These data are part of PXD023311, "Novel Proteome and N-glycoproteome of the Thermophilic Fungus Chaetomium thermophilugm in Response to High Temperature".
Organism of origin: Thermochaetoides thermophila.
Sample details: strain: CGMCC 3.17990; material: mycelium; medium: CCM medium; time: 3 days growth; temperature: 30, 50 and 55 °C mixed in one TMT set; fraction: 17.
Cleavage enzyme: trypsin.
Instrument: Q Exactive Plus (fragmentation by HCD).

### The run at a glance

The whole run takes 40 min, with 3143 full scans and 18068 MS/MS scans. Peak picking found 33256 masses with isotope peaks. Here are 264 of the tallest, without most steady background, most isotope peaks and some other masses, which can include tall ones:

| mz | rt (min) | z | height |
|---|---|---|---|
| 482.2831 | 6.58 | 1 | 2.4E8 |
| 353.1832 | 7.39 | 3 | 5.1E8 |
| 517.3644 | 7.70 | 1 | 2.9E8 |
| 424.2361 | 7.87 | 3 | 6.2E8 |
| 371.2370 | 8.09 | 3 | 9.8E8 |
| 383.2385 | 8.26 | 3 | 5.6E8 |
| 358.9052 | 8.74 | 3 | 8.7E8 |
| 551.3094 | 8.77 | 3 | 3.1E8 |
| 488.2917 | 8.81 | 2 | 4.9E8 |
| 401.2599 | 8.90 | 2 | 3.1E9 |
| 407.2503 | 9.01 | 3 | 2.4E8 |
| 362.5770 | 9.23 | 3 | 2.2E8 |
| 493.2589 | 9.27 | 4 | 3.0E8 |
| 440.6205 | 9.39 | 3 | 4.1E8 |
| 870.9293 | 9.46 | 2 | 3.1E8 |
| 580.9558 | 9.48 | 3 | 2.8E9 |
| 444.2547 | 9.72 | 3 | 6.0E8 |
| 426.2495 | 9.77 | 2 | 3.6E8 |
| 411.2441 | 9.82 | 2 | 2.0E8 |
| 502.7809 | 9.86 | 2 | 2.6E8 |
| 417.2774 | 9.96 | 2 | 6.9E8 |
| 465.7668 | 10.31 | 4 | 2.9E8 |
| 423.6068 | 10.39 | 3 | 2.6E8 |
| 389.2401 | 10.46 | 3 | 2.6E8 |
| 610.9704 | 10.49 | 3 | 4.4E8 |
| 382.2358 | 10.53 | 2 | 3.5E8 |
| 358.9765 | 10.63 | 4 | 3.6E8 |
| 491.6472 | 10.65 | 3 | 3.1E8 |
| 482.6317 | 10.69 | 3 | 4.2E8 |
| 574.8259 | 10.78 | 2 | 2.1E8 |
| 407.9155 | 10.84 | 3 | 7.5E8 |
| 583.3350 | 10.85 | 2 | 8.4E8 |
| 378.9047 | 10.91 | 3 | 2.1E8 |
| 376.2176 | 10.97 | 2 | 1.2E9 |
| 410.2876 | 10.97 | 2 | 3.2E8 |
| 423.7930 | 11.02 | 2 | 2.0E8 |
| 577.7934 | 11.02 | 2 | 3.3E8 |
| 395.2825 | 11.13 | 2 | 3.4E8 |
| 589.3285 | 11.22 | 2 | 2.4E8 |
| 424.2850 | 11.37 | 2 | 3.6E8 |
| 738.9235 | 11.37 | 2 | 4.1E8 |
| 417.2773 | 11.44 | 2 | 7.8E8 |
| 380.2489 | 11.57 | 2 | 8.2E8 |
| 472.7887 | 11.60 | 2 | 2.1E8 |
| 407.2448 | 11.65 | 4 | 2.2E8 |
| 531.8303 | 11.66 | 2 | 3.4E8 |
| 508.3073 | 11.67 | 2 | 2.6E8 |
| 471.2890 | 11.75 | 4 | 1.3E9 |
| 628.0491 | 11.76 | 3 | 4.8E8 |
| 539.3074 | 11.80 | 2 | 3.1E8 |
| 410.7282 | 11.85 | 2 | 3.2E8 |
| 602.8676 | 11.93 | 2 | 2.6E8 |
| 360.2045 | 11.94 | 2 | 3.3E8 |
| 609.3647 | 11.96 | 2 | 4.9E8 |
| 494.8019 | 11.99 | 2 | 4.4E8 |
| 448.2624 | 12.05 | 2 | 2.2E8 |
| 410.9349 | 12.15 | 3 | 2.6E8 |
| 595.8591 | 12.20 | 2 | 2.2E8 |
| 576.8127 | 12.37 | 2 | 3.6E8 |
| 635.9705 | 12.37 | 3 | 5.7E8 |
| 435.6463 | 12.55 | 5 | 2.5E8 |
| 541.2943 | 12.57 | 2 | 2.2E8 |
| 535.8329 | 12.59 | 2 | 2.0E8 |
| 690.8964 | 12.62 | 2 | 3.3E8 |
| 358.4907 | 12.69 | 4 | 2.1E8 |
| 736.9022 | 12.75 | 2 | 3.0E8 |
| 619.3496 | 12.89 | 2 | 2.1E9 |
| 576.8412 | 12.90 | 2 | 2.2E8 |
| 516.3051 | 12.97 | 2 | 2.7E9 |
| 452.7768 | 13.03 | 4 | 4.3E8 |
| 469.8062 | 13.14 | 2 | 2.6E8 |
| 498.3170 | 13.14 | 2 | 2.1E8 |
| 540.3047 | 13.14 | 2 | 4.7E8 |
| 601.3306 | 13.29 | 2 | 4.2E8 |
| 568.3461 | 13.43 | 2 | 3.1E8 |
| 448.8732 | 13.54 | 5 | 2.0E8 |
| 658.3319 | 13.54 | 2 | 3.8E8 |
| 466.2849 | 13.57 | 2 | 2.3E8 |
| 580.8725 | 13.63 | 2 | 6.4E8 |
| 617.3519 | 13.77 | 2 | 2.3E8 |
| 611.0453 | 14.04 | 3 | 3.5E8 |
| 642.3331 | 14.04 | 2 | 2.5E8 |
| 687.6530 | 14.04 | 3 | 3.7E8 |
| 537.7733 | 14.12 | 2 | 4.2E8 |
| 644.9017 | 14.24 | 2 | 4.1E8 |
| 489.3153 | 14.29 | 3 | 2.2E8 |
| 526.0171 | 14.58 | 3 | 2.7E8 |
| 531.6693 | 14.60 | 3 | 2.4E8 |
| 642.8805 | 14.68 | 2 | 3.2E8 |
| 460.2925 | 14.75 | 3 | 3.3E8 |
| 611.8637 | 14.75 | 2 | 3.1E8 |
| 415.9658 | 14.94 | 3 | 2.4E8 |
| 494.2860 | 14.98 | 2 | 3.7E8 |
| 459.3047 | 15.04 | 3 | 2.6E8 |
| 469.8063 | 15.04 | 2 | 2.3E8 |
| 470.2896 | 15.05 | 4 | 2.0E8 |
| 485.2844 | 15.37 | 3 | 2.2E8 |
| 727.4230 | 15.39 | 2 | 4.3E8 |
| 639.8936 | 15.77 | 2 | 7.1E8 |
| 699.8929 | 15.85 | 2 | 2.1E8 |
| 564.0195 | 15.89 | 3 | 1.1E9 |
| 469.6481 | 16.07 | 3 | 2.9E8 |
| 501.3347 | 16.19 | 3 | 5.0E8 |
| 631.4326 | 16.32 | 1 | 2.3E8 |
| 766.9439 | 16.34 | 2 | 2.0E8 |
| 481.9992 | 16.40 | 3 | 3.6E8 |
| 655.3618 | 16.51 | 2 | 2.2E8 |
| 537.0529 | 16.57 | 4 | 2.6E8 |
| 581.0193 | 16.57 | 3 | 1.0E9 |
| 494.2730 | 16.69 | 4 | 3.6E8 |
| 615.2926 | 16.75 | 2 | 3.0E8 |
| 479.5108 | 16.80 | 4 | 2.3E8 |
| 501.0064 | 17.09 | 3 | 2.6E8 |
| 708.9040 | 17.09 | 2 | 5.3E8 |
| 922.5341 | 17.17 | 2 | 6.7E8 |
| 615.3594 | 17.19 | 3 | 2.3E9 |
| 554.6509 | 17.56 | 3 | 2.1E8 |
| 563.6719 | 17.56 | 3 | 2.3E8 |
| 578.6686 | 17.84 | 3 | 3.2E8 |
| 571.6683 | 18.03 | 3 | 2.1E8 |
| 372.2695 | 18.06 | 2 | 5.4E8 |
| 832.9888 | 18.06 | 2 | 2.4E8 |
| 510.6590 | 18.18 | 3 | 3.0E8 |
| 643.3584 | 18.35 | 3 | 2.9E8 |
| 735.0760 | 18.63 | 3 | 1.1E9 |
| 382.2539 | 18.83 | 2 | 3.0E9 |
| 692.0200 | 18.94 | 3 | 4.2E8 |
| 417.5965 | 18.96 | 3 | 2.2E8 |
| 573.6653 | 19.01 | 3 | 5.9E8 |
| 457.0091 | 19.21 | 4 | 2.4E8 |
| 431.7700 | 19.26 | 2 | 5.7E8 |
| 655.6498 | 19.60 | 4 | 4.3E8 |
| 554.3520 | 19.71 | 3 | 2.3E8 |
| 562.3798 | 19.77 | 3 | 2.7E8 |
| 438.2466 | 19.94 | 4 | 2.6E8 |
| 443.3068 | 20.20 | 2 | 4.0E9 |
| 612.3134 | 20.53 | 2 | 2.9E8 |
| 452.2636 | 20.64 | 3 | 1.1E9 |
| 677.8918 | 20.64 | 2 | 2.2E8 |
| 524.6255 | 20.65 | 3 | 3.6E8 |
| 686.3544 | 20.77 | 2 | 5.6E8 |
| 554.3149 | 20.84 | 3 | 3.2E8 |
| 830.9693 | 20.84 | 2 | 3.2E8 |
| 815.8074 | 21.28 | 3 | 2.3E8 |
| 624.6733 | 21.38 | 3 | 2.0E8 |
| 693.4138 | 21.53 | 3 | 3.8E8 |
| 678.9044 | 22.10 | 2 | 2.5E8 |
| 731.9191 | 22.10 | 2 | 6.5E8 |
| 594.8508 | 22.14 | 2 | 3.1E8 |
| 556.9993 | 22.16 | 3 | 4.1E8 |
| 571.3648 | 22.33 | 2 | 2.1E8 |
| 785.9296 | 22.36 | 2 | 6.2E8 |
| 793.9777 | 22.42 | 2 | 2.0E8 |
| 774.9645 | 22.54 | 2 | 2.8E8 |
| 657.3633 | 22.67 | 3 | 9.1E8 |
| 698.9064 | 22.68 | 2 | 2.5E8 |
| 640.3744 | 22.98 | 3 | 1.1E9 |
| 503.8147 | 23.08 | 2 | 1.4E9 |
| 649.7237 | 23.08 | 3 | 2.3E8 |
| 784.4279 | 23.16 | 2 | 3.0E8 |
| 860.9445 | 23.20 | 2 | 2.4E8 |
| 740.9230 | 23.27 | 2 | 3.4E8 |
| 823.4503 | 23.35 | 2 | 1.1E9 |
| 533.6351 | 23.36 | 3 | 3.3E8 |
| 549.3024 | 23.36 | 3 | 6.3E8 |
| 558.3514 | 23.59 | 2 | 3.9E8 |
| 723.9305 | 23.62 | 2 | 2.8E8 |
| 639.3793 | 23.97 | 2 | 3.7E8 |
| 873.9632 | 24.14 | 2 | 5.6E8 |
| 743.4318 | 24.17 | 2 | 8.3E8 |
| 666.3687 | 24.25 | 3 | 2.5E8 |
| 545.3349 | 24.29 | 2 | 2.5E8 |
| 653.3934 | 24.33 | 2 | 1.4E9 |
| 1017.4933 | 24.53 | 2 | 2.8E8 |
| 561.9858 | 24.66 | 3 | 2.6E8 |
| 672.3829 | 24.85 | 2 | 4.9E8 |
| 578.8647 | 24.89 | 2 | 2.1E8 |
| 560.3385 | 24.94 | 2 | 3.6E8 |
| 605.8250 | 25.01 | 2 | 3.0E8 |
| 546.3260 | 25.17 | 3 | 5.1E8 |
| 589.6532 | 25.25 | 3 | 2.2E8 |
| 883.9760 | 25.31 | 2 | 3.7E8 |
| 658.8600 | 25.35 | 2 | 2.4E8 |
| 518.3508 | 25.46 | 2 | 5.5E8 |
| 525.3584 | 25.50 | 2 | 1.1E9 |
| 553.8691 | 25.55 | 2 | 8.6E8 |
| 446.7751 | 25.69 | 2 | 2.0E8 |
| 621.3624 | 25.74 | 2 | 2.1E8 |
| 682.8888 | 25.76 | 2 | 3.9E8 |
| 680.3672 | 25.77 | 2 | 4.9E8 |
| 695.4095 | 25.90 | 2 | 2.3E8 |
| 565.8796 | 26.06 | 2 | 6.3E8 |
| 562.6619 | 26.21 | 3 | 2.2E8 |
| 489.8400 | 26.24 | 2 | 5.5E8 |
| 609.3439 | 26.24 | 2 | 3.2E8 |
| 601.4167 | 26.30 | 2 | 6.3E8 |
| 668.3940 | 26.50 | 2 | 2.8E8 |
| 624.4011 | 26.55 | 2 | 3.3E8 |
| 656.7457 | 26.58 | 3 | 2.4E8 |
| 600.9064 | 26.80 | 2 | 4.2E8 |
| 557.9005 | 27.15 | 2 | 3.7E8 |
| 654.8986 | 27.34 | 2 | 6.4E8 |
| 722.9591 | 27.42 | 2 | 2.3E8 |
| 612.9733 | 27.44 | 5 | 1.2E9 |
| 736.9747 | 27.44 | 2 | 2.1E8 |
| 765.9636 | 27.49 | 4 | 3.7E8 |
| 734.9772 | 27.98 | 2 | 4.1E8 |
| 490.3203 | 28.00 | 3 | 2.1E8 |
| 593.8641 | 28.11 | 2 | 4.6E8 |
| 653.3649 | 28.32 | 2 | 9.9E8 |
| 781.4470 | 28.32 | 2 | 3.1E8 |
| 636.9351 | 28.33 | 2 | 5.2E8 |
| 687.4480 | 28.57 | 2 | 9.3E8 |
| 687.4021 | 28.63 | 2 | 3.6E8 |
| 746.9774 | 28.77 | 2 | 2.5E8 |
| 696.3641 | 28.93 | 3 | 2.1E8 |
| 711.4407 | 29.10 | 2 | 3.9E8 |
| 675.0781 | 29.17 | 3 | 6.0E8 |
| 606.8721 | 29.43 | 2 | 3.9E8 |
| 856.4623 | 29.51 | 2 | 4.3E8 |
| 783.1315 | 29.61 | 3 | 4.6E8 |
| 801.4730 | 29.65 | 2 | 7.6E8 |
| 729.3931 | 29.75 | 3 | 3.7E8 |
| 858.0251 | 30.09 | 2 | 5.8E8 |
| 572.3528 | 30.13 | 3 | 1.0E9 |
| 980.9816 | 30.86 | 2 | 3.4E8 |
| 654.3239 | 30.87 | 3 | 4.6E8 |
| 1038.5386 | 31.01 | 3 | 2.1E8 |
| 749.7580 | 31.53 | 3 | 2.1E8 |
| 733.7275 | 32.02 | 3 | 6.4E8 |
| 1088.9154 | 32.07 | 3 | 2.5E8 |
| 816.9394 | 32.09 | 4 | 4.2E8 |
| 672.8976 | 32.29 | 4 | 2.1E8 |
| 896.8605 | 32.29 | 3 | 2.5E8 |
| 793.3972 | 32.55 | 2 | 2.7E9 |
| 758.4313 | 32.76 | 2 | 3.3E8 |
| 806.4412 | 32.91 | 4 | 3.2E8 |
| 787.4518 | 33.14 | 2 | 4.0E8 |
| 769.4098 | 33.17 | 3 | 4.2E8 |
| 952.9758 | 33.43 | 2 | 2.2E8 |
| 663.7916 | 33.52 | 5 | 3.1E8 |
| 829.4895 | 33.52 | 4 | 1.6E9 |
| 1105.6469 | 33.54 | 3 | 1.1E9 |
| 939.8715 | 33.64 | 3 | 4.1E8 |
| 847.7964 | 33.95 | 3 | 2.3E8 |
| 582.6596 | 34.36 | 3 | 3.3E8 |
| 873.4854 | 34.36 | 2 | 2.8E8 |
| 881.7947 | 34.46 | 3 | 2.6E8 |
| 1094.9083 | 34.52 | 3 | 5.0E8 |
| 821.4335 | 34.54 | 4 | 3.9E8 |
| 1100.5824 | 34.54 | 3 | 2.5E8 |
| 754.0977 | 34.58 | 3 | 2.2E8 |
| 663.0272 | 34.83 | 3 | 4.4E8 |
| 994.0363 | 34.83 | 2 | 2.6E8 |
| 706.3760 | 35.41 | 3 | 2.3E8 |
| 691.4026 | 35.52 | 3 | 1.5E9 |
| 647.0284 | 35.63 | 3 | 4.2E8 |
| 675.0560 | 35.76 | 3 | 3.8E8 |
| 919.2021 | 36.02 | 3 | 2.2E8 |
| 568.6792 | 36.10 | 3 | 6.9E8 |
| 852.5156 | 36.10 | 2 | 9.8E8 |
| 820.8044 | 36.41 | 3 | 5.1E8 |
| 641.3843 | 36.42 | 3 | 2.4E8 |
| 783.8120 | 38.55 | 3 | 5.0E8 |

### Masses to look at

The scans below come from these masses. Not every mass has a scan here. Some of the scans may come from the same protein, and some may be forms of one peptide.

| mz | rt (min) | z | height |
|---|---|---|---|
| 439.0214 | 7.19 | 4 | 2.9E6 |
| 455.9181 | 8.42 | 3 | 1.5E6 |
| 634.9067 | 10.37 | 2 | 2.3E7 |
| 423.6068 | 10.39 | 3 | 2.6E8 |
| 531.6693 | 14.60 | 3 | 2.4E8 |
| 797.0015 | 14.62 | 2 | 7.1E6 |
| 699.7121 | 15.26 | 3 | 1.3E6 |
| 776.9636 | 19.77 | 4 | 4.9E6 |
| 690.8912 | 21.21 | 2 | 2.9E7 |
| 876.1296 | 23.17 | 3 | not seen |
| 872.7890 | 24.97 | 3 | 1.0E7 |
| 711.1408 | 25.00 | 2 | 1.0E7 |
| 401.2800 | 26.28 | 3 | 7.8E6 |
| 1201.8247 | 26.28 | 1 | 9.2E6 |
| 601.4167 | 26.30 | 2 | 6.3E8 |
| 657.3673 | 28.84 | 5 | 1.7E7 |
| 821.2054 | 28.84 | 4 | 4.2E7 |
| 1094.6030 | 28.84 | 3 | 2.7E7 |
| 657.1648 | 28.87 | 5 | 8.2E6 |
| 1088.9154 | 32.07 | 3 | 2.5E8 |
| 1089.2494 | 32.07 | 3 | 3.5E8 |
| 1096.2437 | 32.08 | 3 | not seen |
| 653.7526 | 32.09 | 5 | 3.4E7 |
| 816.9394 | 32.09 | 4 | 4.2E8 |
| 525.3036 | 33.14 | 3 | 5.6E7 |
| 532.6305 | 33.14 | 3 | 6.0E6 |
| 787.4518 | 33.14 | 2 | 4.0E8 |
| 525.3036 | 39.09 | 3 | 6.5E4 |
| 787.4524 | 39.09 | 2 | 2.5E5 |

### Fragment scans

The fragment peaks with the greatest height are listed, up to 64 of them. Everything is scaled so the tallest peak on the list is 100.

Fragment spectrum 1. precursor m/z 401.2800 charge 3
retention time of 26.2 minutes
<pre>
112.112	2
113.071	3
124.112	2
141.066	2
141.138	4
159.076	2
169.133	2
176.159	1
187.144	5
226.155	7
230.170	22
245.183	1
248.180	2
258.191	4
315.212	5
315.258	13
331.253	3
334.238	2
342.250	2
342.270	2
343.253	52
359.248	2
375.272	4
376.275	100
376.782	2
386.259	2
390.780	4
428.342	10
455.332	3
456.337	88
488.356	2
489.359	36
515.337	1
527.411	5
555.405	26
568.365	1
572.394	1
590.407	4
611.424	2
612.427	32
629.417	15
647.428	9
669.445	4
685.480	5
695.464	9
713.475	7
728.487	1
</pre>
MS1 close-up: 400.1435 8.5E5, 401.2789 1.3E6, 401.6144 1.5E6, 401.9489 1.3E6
Peptide call: [TMT6plex]-LLVGTLK[TMT6plex]
Posterior probability: 99%
Labelled peaks:
ion	m/z
internal GT-H2O	141.066
internal GT	159.076
whole tag	230.170
y2++	245.183
y4-H2O++	315.212
a1	315.258
b1	343.253
y1-NH3	359.248
y1	376.275
a2	428.342
b2	456.337
y2	489.359
a3	527.411
b3	555.405
y3-H2O	572.394
y3	590.407
b4	612.427
y4-H2O	629.417
y4	647.428
a5	685.480
b5-H2O	695.464
b5	713.475
y5-H2O	728.487

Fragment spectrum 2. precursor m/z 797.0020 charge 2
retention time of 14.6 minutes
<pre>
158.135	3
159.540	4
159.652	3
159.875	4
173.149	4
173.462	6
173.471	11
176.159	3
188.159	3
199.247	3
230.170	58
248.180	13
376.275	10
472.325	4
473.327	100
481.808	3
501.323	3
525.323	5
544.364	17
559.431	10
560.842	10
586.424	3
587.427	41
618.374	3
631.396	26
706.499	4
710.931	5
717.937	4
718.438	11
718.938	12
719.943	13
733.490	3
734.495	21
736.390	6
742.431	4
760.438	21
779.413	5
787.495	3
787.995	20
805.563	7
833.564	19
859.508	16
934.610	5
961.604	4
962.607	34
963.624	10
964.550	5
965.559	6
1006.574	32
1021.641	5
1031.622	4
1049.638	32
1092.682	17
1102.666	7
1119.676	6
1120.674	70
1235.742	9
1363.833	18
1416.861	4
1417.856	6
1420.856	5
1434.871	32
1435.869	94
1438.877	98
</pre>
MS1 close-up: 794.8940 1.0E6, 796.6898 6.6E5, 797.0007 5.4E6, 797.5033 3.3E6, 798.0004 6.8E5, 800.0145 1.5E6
Peptide call: [TMT6plex]-K[TMT6plex]FVESAPK[TMT6plex]
Posterior probability: 99%
Labelled peaks:
ion	m/z
whole tag	230.170
y1	376.275
y2	473.327
b4++	481.808
b5++	525.323
y3	544.364
a1	559.431
b6++	560.842
b1	587.427
y4	631.396
a2	706.499
b2	734.495
y5-H2O	742.431
y5	760.438
parent-H2O++	787.995
a3	805.563
b3	833.564
y6	859.508
a4	934.610
b4	962.607
y7	1006.574
a5	1021.641
b5-H2O	1031.622
b5	1049.638
a6	1092.682
b6-H2O	1102.666
b6	1120.674

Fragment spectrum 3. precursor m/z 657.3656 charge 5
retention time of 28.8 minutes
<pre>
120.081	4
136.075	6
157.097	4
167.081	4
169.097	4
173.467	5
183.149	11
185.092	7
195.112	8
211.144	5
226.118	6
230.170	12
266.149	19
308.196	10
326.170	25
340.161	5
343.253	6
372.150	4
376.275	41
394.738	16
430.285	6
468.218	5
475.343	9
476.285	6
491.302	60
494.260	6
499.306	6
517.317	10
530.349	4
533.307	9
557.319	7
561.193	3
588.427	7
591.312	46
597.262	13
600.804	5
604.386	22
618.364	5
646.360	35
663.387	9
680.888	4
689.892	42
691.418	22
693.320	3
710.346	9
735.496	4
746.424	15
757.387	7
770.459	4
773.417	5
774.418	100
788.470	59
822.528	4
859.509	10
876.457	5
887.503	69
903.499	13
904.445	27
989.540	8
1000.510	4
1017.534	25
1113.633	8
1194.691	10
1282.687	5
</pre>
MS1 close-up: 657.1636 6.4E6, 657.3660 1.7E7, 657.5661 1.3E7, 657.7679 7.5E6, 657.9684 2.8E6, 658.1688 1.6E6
Peptide call: [TMT6plex]-ISSEQLPPLPQNQELPPAPIDPSIDK[TMT6plex] selected as M+1
Posterior probability: 95%
Labelled peaks:
ion	m/z
internal PS-CO	157.097
internal PS-H2O	167.081
internal PA	169.097
internal LP-CO	183.149
internal PS	185.092
internal PP	195.112
internal LP	211.144
internal PQ	226.118
whole tag	230.170
internal PPA	266.149
internal LPP	308.196
internal PID	326.170
internal PQN	340.161
b1	343.253
internal NQE	372.150
y1	376.275
y5++	394.738
b2	430.285
internal PQNQ	468.218
internal PPAPI	476.285
y2	491.302
internal PAPID	494.260
b3-H2O	499.306
b3	517.317
internal PPLPQ	533.307
y8++	557.319
internal PPAPID	591.312
internal PQNQE	597.262
y3	604.386
a4	618.364
b4	646.360
y11-H2O++	680.888
y11++	689.892
y4	691.418
internal PQNQEL	710.346
a5	746.424
b5-NH3	757.387
y5-H2O	770.459
b5	774.418
y5	788.470
a6	859.509
b6	887.503
y6	903.499
y8	1113.633
b9	1194.691

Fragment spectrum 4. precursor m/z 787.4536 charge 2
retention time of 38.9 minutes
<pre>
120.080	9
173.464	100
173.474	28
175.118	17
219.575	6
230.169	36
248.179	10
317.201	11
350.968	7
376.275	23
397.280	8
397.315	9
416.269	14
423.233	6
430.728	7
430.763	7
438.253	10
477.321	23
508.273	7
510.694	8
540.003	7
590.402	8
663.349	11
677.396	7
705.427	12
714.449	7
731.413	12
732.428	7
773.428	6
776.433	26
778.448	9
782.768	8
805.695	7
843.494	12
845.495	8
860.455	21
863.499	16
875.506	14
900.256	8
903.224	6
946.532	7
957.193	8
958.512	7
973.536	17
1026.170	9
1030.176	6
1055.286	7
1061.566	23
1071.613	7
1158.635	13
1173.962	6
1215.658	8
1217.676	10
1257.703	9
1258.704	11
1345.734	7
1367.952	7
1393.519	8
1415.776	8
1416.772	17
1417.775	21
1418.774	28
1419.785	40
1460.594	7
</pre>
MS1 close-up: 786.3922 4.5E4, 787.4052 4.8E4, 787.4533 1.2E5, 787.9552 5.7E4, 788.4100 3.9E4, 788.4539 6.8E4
Peptide call: [TMT6plex]-SVSLDEIIEIAR
Posterior probability: 99%
Labelled peaks:
ion	m/z
y1	175.118
whole tag	230.169
b1	317.201
b2	416.269
y6	714.449
b5	731.413
parent-H2O++	778.448
y7	843.494
b6	860.455
y8	958.512
b7	973.536
y9	1071.613
y10	1158.635
b9	1215.658
y11	1257.703
y11 isotope	1258.704

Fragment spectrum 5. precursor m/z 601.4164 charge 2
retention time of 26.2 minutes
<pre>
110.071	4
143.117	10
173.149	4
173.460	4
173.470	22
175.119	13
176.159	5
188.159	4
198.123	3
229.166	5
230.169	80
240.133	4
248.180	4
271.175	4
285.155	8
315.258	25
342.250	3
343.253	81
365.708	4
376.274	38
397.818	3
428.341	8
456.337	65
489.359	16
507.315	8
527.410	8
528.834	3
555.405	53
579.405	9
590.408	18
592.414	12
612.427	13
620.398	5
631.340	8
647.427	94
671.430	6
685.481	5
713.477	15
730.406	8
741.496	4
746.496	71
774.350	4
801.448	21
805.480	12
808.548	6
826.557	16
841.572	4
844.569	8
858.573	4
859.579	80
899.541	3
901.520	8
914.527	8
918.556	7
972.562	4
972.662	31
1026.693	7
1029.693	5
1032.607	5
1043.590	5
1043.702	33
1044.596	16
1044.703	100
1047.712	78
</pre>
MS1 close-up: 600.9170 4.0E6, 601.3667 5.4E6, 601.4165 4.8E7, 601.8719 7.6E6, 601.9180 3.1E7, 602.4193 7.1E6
The same neutral mass as scan 1, in a different charge state and at about the same time. The peaks in common include that scan's b2, b3, b4, b5, y1, y2, y3 and y4.
Peptide call: [TMT6plex]-LLVGTLK[TMT6plex]
Posterior probability: 99%
Labelled peaks:
ion	m/z
whole tag	230.169
a1	315.258
b1	343.253
y1	376.274
a2	428.341
b2	456.337
y2	489.359
a3	527.410
b3	555.405
y3	590.408
parent-H2O++	592.414
b4	612.427
y4	647.427
a5	685.481
b5	713.477
y5	746.496
b6-H2O	808.548
b6	826.557
y6-H2O	841.572
y6	859.579
Probably mixed in: [TMT6plex]-AC[Carbamidomethyl]GIVAILR [z=2] - y1 175.119, b4 631.340, b5 730.406, y7 741.496, b6 801.448, y8 901.520, b7 914.527

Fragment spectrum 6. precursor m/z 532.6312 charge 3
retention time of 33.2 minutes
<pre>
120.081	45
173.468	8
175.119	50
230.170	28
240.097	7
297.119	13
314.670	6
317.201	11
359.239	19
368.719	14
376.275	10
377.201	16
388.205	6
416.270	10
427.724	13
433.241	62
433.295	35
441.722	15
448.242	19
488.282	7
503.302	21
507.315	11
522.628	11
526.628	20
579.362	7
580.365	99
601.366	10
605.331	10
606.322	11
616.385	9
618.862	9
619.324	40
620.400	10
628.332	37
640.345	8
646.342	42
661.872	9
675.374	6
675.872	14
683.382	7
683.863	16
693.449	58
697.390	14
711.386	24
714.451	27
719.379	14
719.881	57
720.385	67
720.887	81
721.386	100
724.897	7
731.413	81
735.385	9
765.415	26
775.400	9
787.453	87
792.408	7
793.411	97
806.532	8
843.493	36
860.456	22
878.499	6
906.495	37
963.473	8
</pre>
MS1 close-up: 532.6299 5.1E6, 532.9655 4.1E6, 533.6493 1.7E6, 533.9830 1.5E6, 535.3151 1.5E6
Compared with scan 4, this peptide measures about 21.98 Da heavier. The peaks in common include that scan's b1, b2, b5, y1 and y6.
Peptide call: [TMT6plex]-SVSLDEIIEIAR with a sodium ion in place of a proton (+21.982 Da) (unlocalised)
Posterior probability: 90%
Labelled peaks:
ion	m/z
y1	175.119
whole tag	230.170
b1	317.201
y3	359.239
b2	416.270
y7++	433.241
y4	488.282
b3	503.302
parent-H2O+++	526.628
y5	601.366
b4	616.385
y11++	640.345
y6	714.451
b5	731.413
y8-NH3	963.473

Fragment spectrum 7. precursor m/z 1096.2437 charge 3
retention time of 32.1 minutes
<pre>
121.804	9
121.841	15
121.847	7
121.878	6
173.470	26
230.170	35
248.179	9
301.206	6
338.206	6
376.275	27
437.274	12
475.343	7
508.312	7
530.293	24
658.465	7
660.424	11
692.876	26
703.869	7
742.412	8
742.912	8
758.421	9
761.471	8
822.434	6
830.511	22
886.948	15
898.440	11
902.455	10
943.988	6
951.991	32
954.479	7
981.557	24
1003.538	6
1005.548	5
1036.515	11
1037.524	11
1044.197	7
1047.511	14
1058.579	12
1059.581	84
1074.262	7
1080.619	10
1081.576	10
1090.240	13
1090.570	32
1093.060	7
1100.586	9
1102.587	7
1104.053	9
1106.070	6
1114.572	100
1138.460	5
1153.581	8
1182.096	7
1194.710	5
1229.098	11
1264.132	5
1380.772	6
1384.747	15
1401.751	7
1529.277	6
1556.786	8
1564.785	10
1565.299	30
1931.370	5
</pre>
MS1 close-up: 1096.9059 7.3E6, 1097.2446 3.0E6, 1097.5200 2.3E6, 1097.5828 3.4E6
Peptide call: [TMT6plex]-AK[TMT6plex]GDNDPLDVC[Carbamidomethyl]EIGELVGYTGQVK[TMT6plex] + a sodium ion in place of a proton (+21.982 Da) (site open)
Posterior probability: 90%
Labelled peaks:
ion	m/z
whole tag	230.170
b1	301.206
y1	376.275
y2	475.343
b6++	530.293
b2	658.465
y4	660.424
b9++	692.876
b10++	742.412
b10++ isotope	742.912
y5	761.471
b11++	822.434
b4	830.511
y14++	902.455
y15++	951.991
b13++	954.479
y7	981.557
b15++	1047.511
b6	1059.581
y8	1080.619
parent-H2O+++	1090.240
parent-NH3+++	1090.570
b16++	1104.053
y18-NH3++	1106.070
y18++	1114.572
b17++	1153.581
b18++	1182.096
y20++	1229.098
b9	1384.747

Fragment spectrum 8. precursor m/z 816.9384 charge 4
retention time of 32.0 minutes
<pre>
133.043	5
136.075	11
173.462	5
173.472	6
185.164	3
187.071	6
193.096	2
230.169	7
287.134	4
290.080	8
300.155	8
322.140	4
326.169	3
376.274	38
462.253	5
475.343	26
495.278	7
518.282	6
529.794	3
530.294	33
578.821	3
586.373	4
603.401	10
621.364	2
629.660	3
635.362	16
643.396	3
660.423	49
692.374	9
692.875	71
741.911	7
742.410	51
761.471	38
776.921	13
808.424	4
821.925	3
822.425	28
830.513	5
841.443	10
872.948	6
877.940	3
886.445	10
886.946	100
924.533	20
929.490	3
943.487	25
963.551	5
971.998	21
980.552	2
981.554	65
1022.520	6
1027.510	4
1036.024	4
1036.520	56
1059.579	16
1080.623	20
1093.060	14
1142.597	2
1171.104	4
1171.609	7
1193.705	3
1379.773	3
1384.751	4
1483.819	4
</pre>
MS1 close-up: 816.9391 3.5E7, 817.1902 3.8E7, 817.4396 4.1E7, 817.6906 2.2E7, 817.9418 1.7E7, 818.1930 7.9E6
Against scan 7, the neutral mass is about 21.98 Da lighter. The peaks in common include scan 7's b10++, b11++, y1, y2, y4, y5, y7 and y8. Shifted by that mass, divided by the ion's charge: scan 7's b13++ to 943.487, b15++ to 1036.520, b16++ to 1093.060, b17++ to 1142.597, b18++ to 1171.104.
Peptide call: [TMT6plex]-AK[TMT6plex]GDNDPLDVC[Carbamidomethyl]EIGELVGYTGQVK[TMT6plex]
Posterior probability: 98%
Labelled peaks:
ion	m/z
imm C(cam)	133.043
imm Y	136.075
internal GE	187.071
whole tag	230.169
internal TGQ	287.134
internal C[Carbamidomethyl]E	290.080
internal EIG	300.155
internal GYT	322.140
internal DPL	326.169
y1	376.274
y2	475.343
b6++	530.294
b7++	578.821
y3-NH3	586.373
y3	603.401
b8++	635.362
y4-NH3	643.396
y4	660.423
b9++	692.875
b10++	742.410
y5	761.471
b11++	822.425
b4	830.513
b12-H2O++	877.940
b12++	886.946
y6	924.533
b13++	943.487
y7-H2O	963.551
b14++	971.998
y7	981.554
b15-H2O++	1027.510
b15++	1036.520
b6	1059.579
y8	1080.623
b16++	1093.060
b17++	1142.597
b18++	1171.104
b18++ isotope	1171.609
y9	1193.705
y11	1379.773
b9	1384.751
b10	1483.819

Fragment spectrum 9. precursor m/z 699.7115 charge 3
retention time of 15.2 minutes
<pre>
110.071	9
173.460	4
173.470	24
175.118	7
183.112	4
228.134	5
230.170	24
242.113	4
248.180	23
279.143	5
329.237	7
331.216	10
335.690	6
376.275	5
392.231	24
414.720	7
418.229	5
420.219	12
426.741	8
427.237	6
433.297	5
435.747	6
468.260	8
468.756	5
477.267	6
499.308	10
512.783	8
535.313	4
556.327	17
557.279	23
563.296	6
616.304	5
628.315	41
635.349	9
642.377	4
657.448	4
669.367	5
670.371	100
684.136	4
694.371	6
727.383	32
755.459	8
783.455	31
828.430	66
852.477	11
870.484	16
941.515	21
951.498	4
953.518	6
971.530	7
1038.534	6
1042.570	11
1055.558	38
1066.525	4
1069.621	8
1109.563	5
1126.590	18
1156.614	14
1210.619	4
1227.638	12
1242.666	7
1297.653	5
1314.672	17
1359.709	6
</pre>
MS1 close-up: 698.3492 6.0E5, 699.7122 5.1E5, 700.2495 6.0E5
Peptide call: [TMT6plex]-TPAGNISTANLTVAHSASR
Posterior probability: 99%
Labelled peaks:
ion	m/z
imm H	110.071
y1	175.118
internal NI	228.134
whole tag	230.170
y5++	279.143
b1	331.216
y8++	414.720
y4	420.219
b3	499.308
b4	556.327
y5	557.279
y6	628.315
a5	642.377
b5	670.371
y7	727.383
a6	755.459
b6	783.455
y8	828.430
b7-H2O	852.477
b7	870.484
y9	941.515
b8-H2O	953.518
b8	971.530
y10-NH3	1038.534
b9	1042.570
y10	1055.558
y11-NH3	1109.563
y11	1126.590
b10	1156.614
y12-NH3	1210.619
y12	1227.638
y13-NH3	1297.653
y13	1314.672

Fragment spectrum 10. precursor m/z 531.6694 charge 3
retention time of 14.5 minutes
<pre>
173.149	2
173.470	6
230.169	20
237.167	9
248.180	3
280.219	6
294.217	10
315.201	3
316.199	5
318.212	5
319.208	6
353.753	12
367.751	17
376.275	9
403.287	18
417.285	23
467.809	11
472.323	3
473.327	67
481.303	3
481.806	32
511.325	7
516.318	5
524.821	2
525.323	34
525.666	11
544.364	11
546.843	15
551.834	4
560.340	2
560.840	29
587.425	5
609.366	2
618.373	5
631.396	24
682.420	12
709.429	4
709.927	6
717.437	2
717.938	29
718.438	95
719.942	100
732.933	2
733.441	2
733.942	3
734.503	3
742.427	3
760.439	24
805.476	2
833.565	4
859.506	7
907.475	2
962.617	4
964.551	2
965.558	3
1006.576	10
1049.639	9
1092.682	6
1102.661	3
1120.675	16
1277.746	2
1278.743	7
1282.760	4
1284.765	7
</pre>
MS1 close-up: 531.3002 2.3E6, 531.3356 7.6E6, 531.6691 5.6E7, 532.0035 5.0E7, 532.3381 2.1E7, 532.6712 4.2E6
The same neutral mass as scan 2, in a different charge state and at about the same time. The peaks in common include that scan's b6++, y1, y2, y3, y4, y5, y6 and y7.
Peptide call: [TMT6plex]-K[TMT6plex]FVESAPK[TMT6plex]
Posterior probability: 99%
Labelled peaks:
ion	m/z
whole tag	230.169
y2++	237.167
b1++	294.217
y4++	316.199
b2++	367.751
y1	376.275
b3++	417.285
y2	473.327
b4++	481.806
b5-H2O++	516.318
b5++	525.323
parent-H2O+++	525.666
y3	544.364
b6-H2O++	551.834
b6++	560.840
b1	587.425
b7++	609.366
y4	631.396
y5-H2O	742.427
y5	760.439
b3	833.565
y6	859.506
y7	1006.576
b5	1049.639
a6	1092.682
b6-H2O	1102.661
b6	1120.675

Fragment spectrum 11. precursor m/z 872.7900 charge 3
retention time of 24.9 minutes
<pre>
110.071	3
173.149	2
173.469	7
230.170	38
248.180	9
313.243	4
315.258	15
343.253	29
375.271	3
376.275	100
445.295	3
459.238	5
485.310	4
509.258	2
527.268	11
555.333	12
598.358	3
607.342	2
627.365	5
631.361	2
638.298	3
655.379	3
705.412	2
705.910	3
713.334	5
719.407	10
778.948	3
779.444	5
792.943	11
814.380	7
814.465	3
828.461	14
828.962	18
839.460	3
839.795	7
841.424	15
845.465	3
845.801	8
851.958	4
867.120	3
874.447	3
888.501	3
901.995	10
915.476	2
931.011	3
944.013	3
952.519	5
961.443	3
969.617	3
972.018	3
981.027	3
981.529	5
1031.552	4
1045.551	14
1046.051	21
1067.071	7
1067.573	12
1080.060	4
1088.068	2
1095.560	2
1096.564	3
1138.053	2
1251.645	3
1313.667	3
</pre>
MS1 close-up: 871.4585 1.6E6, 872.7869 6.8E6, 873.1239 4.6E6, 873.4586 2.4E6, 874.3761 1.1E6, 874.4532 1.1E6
Peptide call: [TMT6plex]-IPDGK[TMT6plex]PENQFAFTGEC[Trioxidation]K[TMT6plex]
Posterior probability: 90%
Labelled peaks:
ion	m/z
whole tag	230.170
a1	315.258
b1	343.253
y1	376.275
b5++	485.310
y2-H2O	509.258
y2	527.268
b3	555.333
b7++	598.358
internal PDGK[TMT6plex]	627.365
y3-H2O	638.298
b8++	655.379
y4	713.334
b9++	719.407
b10++	792.943
y5	814.380
b11++	828.461
b11++ isotope	828.962
parent-NH3+++	867.120
b12++	901.995
b13-NH3++	944.013
b13++	952.519
y6	961.443
b5	969.617
b14-H2O++	972.018
b14++	981.027
b14++ isotope	981.529
b15++	1045.551
b15++ isotope	1046.051

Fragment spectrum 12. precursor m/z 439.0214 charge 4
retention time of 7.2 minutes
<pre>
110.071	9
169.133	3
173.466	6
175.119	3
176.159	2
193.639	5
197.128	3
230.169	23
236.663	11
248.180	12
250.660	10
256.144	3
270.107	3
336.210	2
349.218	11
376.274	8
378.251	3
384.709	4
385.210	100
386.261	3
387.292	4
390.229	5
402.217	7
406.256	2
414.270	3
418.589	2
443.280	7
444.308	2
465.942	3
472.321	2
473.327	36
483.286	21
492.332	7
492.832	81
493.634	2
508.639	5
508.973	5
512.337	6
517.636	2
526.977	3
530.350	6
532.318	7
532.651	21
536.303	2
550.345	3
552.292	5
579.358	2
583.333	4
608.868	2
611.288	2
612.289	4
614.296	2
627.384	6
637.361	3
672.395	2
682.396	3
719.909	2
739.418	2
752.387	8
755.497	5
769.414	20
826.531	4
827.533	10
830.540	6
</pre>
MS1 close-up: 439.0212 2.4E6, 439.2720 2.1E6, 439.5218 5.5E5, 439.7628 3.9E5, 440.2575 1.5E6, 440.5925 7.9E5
Peptide call: no reliable match

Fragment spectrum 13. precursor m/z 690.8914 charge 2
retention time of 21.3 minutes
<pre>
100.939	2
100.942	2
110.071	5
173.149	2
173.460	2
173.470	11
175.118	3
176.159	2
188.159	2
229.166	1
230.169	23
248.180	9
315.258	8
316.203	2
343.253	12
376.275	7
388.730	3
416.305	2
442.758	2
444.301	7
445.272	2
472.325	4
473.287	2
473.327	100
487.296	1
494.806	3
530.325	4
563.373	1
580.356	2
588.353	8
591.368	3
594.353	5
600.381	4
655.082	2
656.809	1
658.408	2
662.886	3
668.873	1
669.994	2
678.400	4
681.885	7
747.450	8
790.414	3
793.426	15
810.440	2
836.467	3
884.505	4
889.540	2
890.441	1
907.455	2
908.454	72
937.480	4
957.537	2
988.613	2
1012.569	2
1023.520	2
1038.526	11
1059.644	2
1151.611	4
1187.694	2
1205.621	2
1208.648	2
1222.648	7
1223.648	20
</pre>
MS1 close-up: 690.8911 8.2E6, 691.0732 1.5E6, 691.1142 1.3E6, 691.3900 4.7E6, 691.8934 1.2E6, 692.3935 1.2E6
Peptide call: [TMT6plex]-LTFSDDPK[TMT6plex]
Posterior probability: 99%
Labelled peaks:
ion	m/z
whole tag	230.169
a1	315.258
b1	343.253
y1	376.275
a2	416.305
b2	444.301
y2	473.327
a3	563.373
y3	588.353
b3	591.368
b4	678.400
parent-H2O++	681.885
y5	790.414
b5	793.426
b6-H2O	890.441
b6	908.454
y6	937.480
y7	1038.526

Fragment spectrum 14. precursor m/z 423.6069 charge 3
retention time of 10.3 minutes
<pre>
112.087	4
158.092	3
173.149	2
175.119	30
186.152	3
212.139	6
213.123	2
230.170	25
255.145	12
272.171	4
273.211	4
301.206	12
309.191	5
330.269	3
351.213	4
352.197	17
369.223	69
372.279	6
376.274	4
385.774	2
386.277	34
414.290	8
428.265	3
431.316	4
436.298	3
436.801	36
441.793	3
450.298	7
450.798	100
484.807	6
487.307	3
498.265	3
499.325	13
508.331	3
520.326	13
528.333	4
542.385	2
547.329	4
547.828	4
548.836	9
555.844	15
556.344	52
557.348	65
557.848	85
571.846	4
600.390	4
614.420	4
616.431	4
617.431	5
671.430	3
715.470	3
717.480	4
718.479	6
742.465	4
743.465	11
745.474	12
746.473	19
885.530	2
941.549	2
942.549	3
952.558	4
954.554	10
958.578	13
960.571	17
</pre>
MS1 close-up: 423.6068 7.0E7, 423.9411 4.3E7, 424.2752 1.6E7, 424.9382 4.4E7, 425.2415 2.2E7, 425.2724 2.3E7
Peptide call: [TMT6plex]-ALK[TMT6plex]EPPR
Posterior probability: 99%
Labelled peaks:
ion	m/z
imm R-NH3	112.087
y1-NH3	158.092
y1	175.119
whole tag	230.170
y2-NH3	255.145
y2	272.171
a1	273.211
b1	301.206
y3-H2O	351.213
y3-NH3	352.197
y3	369.223
b3++	386.277
b2	414.290
y5++	428.265
b4-H2O++	441.793
b4++	450.798
y6++	484.807
y4	498.265
b5++	499.325
internal LK[TMT6plex]E	600.390

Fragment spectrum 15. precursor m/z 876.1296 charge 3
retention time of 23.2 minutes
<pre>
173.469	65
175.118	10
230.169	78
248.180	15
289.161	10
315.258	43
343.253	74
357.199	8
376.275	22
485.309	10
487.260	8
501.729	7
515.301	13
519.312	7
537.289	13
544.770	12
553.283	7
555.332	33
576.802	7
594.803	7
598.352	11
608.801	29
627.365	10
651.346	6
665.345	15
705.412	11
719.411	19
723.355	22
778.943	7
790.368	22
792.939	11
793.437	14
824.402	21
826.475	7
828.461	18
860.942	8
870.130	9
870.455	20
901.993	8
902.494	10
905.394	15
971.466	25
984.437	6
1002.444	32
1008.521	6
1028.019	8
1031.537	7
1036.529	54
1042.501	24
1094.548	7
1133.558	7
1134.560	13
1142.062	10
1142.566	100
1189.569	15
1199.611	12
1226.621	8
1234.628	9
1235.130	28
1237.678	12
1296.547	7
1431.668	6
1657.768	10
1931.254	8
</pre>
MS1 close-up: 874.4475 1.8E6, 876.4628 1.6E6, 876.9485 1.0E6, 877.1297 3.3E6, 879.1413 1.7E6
Peptide call: no reliable match

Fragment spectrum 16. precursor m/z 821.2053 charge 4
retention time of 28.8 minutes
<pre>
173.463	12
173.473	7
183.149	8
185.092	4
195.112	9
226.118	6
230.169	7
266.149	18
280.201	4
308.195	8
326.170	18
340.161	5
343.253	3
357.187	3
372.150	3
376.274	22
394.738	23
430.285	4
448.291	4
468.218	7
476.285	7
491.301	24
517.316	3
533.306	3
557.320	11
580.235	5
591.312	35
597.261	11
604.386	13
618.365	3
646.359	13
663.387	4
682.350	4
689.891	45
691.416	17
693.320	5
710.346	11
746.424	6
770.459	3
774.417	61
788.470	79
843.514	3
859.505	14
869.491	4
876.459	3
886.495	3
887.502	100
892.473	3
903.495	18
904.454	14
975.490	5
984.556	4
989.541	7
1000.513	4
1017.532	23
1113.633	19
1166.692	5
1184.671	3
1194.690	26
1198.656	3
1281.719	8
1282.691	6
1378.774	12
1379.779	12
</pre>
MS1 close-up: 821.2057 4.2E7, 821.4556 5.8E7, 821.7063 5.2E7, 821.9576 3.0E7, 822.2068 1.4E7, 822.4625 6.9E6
Peptide call: [TMT6plex]-ISSEQLPPLPQNQELPPAPIDPSIDK[TMT6plex]
Posterior probability: 99%
Labelled peaks:
ion	m/z
internal PS	185.092
internal PP	195.112
internal PQ	226.118
whole tag	230.169
internal PPA	266.149
internal LPP	308.195
internal PID	326.170
internal PQN	340.161
b1	343.253
internal NQE	372.150
y1	376.274
y5++	394.738
b2	430.285
internal PQNQ	468.218
internal PPAPI	476.285
y2	491.301
b3	517.316
internal PPLPQ	533.306
y8++	557.320
internal PPAPID	591.312
internal PQNQE	597.261
y3	604.386
a4	618.365
b4	646.359
y11++	689.891
y4	691.416
internal PQNQEL	710.346
a5	746.424
y5-H2O	770.459
b5	774.417
y5	788.470
a6	859.505
b6-H2O	869.491
b6	887.502
y6	903.495
b7	984.556
y8	1113.633
a9	1166.692
y9	1184.671
b9	1194.690
y10	1281.719
y11	1378.774
y11 isotope	1379.779

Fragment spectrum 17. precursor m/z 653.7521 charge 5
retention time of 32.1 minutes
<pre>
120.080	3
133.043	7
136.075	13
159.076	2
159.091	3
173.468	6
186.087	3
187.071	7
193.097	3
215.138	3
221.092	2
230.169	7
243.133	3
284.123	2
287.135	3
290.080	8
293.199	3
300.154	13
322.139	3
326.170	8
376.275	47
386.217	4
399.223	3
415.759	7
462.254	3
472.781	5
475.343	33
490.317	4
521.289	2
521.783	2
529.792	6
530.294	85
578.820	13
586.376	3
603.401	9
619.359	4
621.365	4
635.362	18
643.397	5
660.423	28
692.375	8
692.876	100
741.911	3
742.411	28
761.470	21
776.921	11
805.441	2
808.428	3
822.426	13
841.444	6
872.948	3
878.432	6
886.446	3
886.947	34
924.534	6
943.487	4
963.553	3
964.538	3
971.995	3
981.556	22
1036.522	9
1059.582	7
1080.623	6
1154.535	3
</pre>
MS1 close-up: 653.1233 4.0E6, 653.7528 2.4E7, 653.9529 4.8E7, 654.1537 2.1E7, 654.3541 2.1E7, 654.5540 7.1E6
Same neutral mass as scan 8, at another charge and at about the same time. The peaks in common include scan 8's y1, y2, y3, y4, y5, y6, y7 and y8.
Peptide call: [TMT6plex]-AK[TMT6plex]GDNDPLDVC[Carbamidomethyl]EIGELVGYTGQVK[TMT6plex]
Posterior probability: 99%
Labelled peaks:
ion	m/z
imm C(cam)	133.043
imm Y	136.075
internal TG	159.076
internal GQ	186.087
internal GE	187.071
internal GY-CO	193.097
internal EI-CO	215.138
internal GY	221.092
whole tag	230.169
internal EI	243.133
internal TGQ	287.135
internal C[Carbamidomethyl]E	290.080
internal EIG	300.154
internal GYT	322.139
internal DPL	326.170
y1	376.275
internal GELV	399.223
b4++	415.759
b5++	472.781
y2	475.343
b6-H2O++	521.289
b6-NH3++	521.783
b6++	530.294
b7++	578.820
y3-NH3	586.376
y3	603.401
b8++	635.362
y4-NH3	643.397
y4	660.423
b9++	692.876
b10++	742.411
y5	761.470
b11++	822.426
b12-NH3++	878.432
b12++	886.947
y6	924.534
b13++	943.487
y7-H2O	963.553
b14++	971.995
y7	981.556
b15++	1036.522
b6	1059.582
y8	1080.623

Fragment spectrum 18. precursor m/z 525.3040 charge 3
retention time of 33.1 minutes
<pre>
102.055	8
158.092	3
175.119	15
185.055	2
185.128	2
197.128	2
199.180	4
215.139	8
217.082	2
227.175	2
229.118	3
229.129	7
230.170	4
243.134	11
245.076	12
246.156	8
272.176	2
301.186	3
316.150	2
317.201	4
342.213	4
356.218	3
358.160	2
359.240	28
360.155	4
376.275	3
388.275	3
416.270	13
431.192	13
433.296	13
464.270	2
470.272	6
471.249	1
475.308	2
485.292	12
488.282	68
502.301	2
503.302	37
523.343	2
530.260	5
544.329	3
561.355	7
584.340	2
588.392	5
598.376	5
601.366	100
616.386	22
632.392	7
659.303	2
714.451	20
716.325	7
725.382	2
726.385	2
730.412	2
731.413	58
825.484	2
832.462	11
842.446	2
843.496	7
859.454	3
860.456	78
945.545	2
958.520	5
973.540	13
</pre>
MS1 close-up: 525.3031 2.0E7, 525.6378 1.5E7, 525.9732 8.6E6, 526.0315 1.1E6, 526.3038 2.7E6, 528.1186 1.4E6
Same neutral mass as scan 4, at another charge, but 6 min earlier. The peaks in common include that scan's b2, b5, b6, b7, y1, y6, y7 and y8.
Peptide call: [TMT6plex]-SVSLDEIIEIAR
Posterior probability: 99%
Labelled peaks:
ion	m/z
imm E	102.055
y1-NH3	158.092
y1	175.119
internal IA	185.128
internal II-CO	199.180
internal EI-CO	215.139
internal DE-CO	217.082
internal II	227.175
internal LD	229.118
y2-NH3	229.129
whole tag	230.170
internal EI	243.134
internal DE	245.076
y2	246.156
y5++	301.186
internal SLD	316.150
b1	317.201
y3-NH3	342.213
internal EII	356.218
internal LDE	358.160
y3	359.240
a2	388.275
b2	416.270
y4-H2O	470.272
a3	475.308
b3-H2O	485.292
y4	488.282
b3	503.302
y5-NH3	584.340
a4	588.392
b4-H2O	598.376
y5	601.366
b4	616.386
y6	714.451
b5	731.413
y7-H2O	825.484
a6	832.462
b6-H2O	842.446
y7	843.496
b6	860.456
a7	945.545
y8	958.520
b7	973.540

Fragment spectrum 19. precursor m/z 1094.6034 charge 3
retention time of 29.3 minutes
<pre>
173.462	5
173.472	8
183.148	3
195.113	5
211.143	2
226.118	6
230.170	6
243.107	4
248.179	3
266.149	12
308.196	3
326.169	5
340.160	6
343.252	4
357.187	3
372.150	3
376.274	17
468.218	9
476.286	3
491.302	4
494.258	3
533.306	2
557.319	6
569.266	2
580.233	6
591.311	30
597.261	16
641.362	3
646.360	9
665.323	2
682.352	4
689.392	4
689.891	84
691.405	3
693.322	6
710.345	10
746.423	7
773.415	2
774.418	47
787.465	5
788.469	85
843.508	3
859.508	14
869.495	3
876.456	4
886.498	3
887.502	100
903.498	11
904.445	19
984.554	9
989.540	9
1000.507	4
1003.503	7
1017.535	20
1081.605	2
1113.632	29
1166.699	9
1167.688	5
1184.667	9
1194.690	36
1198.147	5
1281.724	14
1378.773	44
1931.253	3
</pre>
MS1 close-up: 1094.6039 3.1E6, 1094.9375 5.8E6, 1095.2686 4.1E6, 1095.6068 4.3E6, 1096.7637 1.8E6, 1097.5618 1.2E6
Same neutral mass as scan 16, at another charge and at about the same time. The peaks in common include scan 16's y5, y6, y8, y8++, y9, y10, y11 and y11++.
Peptide call: [TMT6plex]-ISSEQLPPLPQNQELPPAPIDPSIDK[TMT6plex]
Posterior probability: 99%
Labelled peaks:
ion	m/z
internal LP-CO	183.148
internal PP	195.113
internal LP	211.143
internal PQ	226.118
whole tag	230.170
internal QN	243.107
internal PPA	266.149
internal LPP	308.196
internal PID	326.169
internal PQN	340.160
b1	343.252
internal NQE	372.150
y1	376.274
internal PQNQ	468.218
internal PPAPI	476.286
y2	491.302
internal PAPID	494.258
internal PPLPQ	533.306
y8++	557.319
internal PPAPID	591.311
internal PQNQE	597.261
y10++	641.362
b4	646.360
y11++	689.891
internal PQNQEL	710.345
a5	746.423
b5	774.418
y5	788.469
a6	859.508
b6-H2O	869.495
b6	887.502
y6	903.498
b7	984.554
b8	1081.605
y8	1113.632
a9	1166.699
y9	1184.667
b9	1194.690
y20++	1198.147
y10	1281.724
y11	1378.773

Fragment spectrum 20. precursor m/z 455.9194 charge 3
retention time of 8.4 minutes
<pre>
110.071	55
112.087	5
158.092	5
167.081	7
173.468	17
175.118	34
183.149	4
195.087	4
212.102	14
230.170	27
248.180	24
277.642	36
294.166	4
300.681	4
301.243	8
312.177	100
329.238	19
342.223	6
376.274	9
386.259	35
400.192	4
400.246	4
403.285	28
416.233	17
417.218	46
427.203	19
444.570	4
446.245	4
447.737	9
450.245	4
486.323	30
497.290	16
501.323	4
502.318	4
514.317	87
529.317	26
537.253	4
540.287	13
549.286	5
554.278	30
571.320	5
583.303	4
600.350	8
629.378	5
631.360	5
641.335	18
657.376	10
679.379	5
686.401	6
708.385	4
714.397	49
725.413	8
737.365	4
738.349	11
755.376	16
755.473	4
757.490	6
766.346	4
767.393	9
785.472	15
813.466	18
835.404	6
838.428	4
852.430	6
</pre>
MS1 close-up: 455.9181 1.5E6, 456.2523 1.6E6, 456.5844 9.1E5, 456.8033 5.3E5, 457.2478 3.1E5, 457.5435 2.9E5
Peptide call: [TMT6plex]-VGQPNTIDHR
Posterior probability: 99%
Labelled peaks:
ion	m/z
imm H	110.071
imm R-NH3	112.087
y1-NH3	158.092
y1	175.118
internal PN	212.102
whole tag	230.170
y2-H2O	294.166
a1	301.243
y2	312.177
b1	329.238
b2	386.259
y3	427.203
parent-NH3+++	450.245
a3	486.323
b3-NH3	497.290
b3	514.317
y4	540.287
y5	641.335
b5-NH3	708.385
b5	725.413
y6-H2O	737.365
y6-NH3	738.349
y6	755.376
y7-NH3	835.404
y7	852.430

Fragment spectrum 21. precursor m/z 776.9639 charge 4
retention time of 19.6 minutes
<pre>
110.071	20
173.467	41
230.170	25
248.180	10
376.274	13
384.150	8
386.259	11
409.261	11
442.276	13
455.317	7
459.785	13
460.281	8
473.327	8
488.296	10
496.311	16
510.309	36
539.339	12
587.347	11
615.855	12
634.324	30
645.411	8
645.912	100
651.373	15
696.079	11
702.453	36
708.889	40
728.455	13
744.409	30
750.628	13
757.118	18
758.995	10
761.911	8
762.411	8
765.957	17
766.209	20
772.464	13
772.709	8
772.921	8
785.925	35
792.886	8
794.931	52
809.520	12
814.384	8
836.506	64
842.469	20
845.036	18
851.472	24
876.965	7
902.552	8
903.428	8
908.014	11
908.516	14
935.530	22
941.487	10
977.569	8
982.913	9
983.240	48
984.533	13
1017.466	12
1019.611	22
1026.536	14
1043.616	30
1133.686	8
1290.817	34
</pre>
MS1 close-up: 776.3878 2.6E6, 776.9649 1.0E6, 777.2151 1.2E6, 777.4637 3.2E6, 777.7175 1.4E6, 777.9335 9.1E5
Peptide call: [TMT6plex]-K[TMT6plex]TETTPGGADATILPK[TMT6plex]PTVYK[TMT6plex]
Posterior probability: 99%
Labelled peaks:
ion	m/z
whole tag	230.170
y1	376.274
b3++	409.261
internal PK[TMT6plex]	455.317
b4++	459.785
b5++	510.309
y2	539.339
b7++	587.347
b8++	615.855
y7++	645.912
b9++	651.373
y16+++	696.079
y8++	702.453
b10++	708.889
b11++	744.409
b16+++	757.118
y9++	758.995
parent-H2O++++	772.464
parent-NH3++++	772.709
b12-H2O++	785.925
b12++	794.931
y10++	809.520
y5	836.506
b13-H2O++	842.469
y11++	845.036
b13++	851.472
y12++	902.552
b14++	908.014
b14++ isotope	908.516
b5	1019.611
y16++	1043.616
y7	1290.817

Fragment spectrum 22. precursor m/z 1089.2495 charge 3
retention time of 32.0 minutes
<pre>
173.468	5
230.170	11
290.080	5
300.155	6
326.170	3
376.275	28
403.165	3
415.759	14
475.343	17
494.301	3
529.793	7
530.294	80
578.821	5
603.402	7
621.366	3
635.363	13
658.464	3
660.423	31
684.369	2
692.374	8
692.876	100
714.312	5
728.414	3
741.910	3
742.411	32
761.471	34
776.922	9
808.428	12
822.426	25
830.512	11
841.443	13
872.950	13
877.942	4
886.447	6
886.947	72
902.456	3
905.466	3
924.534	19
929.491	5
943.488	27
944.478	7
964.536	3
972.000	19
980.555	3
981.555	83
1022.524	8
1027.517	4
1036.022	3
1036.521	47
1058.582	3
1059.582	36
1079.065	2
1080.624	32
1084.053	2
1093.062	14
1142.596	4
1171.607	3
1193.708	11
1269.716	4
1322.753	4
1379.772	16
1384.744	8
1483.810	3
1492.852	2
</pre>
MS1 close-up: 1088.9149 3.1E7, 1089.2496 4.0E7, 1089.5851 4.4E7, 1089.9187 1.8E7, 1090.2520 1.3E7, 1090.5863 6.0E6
Peptide call: [TMT6plex]-AK[TMT6plex]GDNDPLDVC[Carbamidomethyl]EIGELVGYTGQVK[TMT6plex] selected as M+1
Posterior probability: 99%
Labelled peaks:
ion	m/z
whole tag	230.170
internal C[Carbamidomethyl]E	290.080
internal EIG	300.155
internal DPL	326.170
y1	376.275
internal C[Carbamidomethyl]EI	403.165
b4++	415.759
y2	475.343
b6++	530.294
b7++	578.821
y3	603.402
b8++	635.363
b2	658.464
y4	660.423
b9-NH3++	684.369
b9++	692.876
internal PLDVC[Carbamidomethyl]E	714.312
b10++	742.411
y5	761.471
b11++	822.426
b4	830.512
b12-H2O++	877.942
b12++	886.947
y6	924.534
b13++	943.488
y7-NH3	964.536
b14++	972.000
y7	981.555
b15-H2O++	1027.517
b15++	1036.521
b6	1059.582
y8	1080.624
b16-H2O++	1084.053
b16++	1093.062
b17++	1142.596
y9	1193.708
b8	1269.716
y10	1322.753
y11	1379.772
b9	1384.744
b10	1483.810
y12	1492.852

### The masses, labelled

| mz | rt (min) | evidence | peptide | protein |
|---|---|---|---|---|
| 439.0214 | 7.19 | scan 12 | unassigned | - |
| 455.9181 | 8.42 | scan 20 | [TMT6plex]-VGQPNTIDHR | Inorganic pyrophosphatase (G0SBP3) |
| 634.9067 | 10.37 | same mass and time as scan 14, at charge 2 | [TMT6plex]-ALK[TMT6plex]EPPR | 60S ribosomal protein L12-like protein (G0SGH8) |
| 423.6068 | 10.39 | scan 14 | [TMT6plex]-ALK[TMT6plex]EPPR | 60S ribosomal protein L12-like protein (G0SGH8) |
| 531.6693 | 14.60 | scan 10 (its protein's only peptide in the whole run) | [TMT6plex]-K[TMT6plex]FVESAPK[TMT6plex] | Uncharacterized protein (G0SHE7) (rests on one peptide) |
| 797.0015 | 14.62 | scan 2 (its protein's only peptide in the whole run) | [TMT6plex]-K[TMT6plex]FVESAPK[TMT6plex] | Uncharacterized protein (G0SHE7) (rests on one peptide) |
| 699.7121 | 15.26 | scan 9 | [TMT6plex]-TPAGNISTANLTVAHSASR | Inorganic pyrophosphatase (G0SBP3) |
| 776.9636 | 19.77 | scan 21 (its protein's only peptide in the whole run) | [TMT6plex]-K[TMT6plex]TETTPGGADATILPK[TMT6plex]PTVYK[TMT6plex] | Serine-threonine rich protein (G0S7W5) (rests on one peptide) |
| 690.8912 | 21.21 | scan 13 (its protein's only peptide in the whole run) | [TMT6plex]-LTFSDDPK[TMT6plex] | aguA (rests on one peptide) |
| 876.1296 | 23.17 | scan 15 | unassigned | - |
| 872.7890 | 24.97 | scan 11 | [TMT6plex]-IPDGK[TMT6plex]PENQFAFTGEC[Trioxidation]K[TMT6plex] | Inorganic pyrophosphatase (G0SBP3) |
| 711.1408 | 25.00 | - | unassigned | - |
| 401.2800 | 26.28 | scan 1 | [TMT6plex]-LLVGTLK[TMT6plex] | Putative membrane bound hemoprotein (G0SA93) |
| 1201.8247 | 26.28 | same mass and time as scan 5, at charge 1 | [TMT6plex]-LLVGTLK[TMT6plex] | Putative membrane bound hemoprotein (G0SA93) |
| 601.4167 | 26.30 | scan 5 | [TMT6plex]-LLVGTLK[TMT6plex] | Putative membrane bound hemoprotein (G0SA93) |
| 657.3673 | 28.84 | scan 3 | [TMT6plex]-ISSEQLPPLPQNQELPPAPIDPSIDK[TMT6plex] selected as M+1 | Inorganic pyrophosphatase (G0SBP3) |
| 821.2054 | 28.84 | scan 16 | [TMT6plex]-ISSEQLPPLPQNQELPPAPIDPSIDK[TMT6plex] | Inorganic pyrophosphatase (G0SBP3) |
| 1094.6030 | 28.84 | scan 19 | [TMT6plex]-ISSEQLPPLPQNQELPPAPIDPSIDK[TMT6plex] | Inorganic pyrophosphatase (G0SBP3) |
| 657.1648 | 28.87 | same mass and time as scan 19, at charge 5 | [TMT6plex]-ISSEQLPPLPQNQELPPAPIDPSIDK[TMT6plex] | Inorganic pyrophosphatase (G0SBP3) |
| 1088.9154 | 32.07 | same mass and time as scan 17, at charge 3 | [TMT6plex]-AK[TMT6plex]GDNDPLDVC[Carbamidomethyl]EIGELVGYTGQVK[TMT6plex] | Inorganic pyrophosphatase (G0SBP3) |
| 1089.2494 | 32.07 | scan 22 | [TMT6plex]-AK[TMT6plex]GDNDPLDVC[Carbamidomethyl]EIGELVGYTGQVK[TMT6plex] selected as M+1 | Inorganic pyrophosphatase (G0SBP3) |
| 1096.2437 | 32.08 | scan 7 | [TMT6plex]-AK[TMT6plex]GDNDPLDVC[Carbamidomethyl]EIGELVGYTGQVK[TMT6plex] and a sodium ion in place of a proton (+21.982 Da), position not fixed by the fragments | Inorganic pyrophosphatase (G0SBP3) |
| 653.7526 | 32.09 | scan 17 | [TMT6plex]-AK[TMT6plex]GDNDPLDVC[Carbamidomethyl]EIGELVGYTGQVK[TMT6plex] | Inorganic pyrophosphatase (G0SBP3) |
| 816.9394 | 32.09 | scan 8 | [TMT6plex]-AK[TMT6plex]GDNDPLDVC[Carbamidomethyl]EIGELVGYTGQVK[TMT6plex] | Inorganic pyrophosphatase (G0SBP3) |
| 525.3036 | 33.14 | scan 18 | [TMT6plex]-SVSLDEIIEIAR | 60S ribosomal protein L12-like protein (G0SGH8) |
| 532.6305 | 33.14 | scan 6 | [TMT6plex]-SVSLDEIIEIAR plus a sodium ion in place of a proton (+21.982 Da), site not determined | 60S ribosomal protein L12-like protein (G0SGH8) |
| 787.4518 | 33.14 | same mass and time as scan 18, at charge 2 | [TMT6plex]-SVSLDEIIEIAR | 60S ribosomal protein L12-like protein (G0SGH8) |
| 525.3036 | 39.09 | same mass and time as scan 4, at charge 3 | [TMT6plex]-SVSLDEIIEIAR | 60S ribosomal protein L12-like protein (G0SGH8) |
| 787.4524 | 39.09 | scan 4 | [TMT6plex]-SVSLDEIIEIAR | 60S ribosomal protein L12-like protein (G0SGH8) |

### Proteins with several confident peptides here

- Scans 3, 7, 8, 9, 11, 16, 17, 19, 20 and 22: 5 peptides of Inorganic pyrophosphatase (CTHT_0054290, G0SBP3, Chaetomium thermophilum). These scans cover residues 106-115, 211-234, 293-309 and 333-377 of its 386 residues.
- Scans 4, 6, 14 and 18: 2 peptides of 60S ribosomal protein L12-like protein (CTHT_0066380, G0SGH8, Chaetomium thermophilum). These scans cover residues 84-90 and 103-114 of its 165 residues.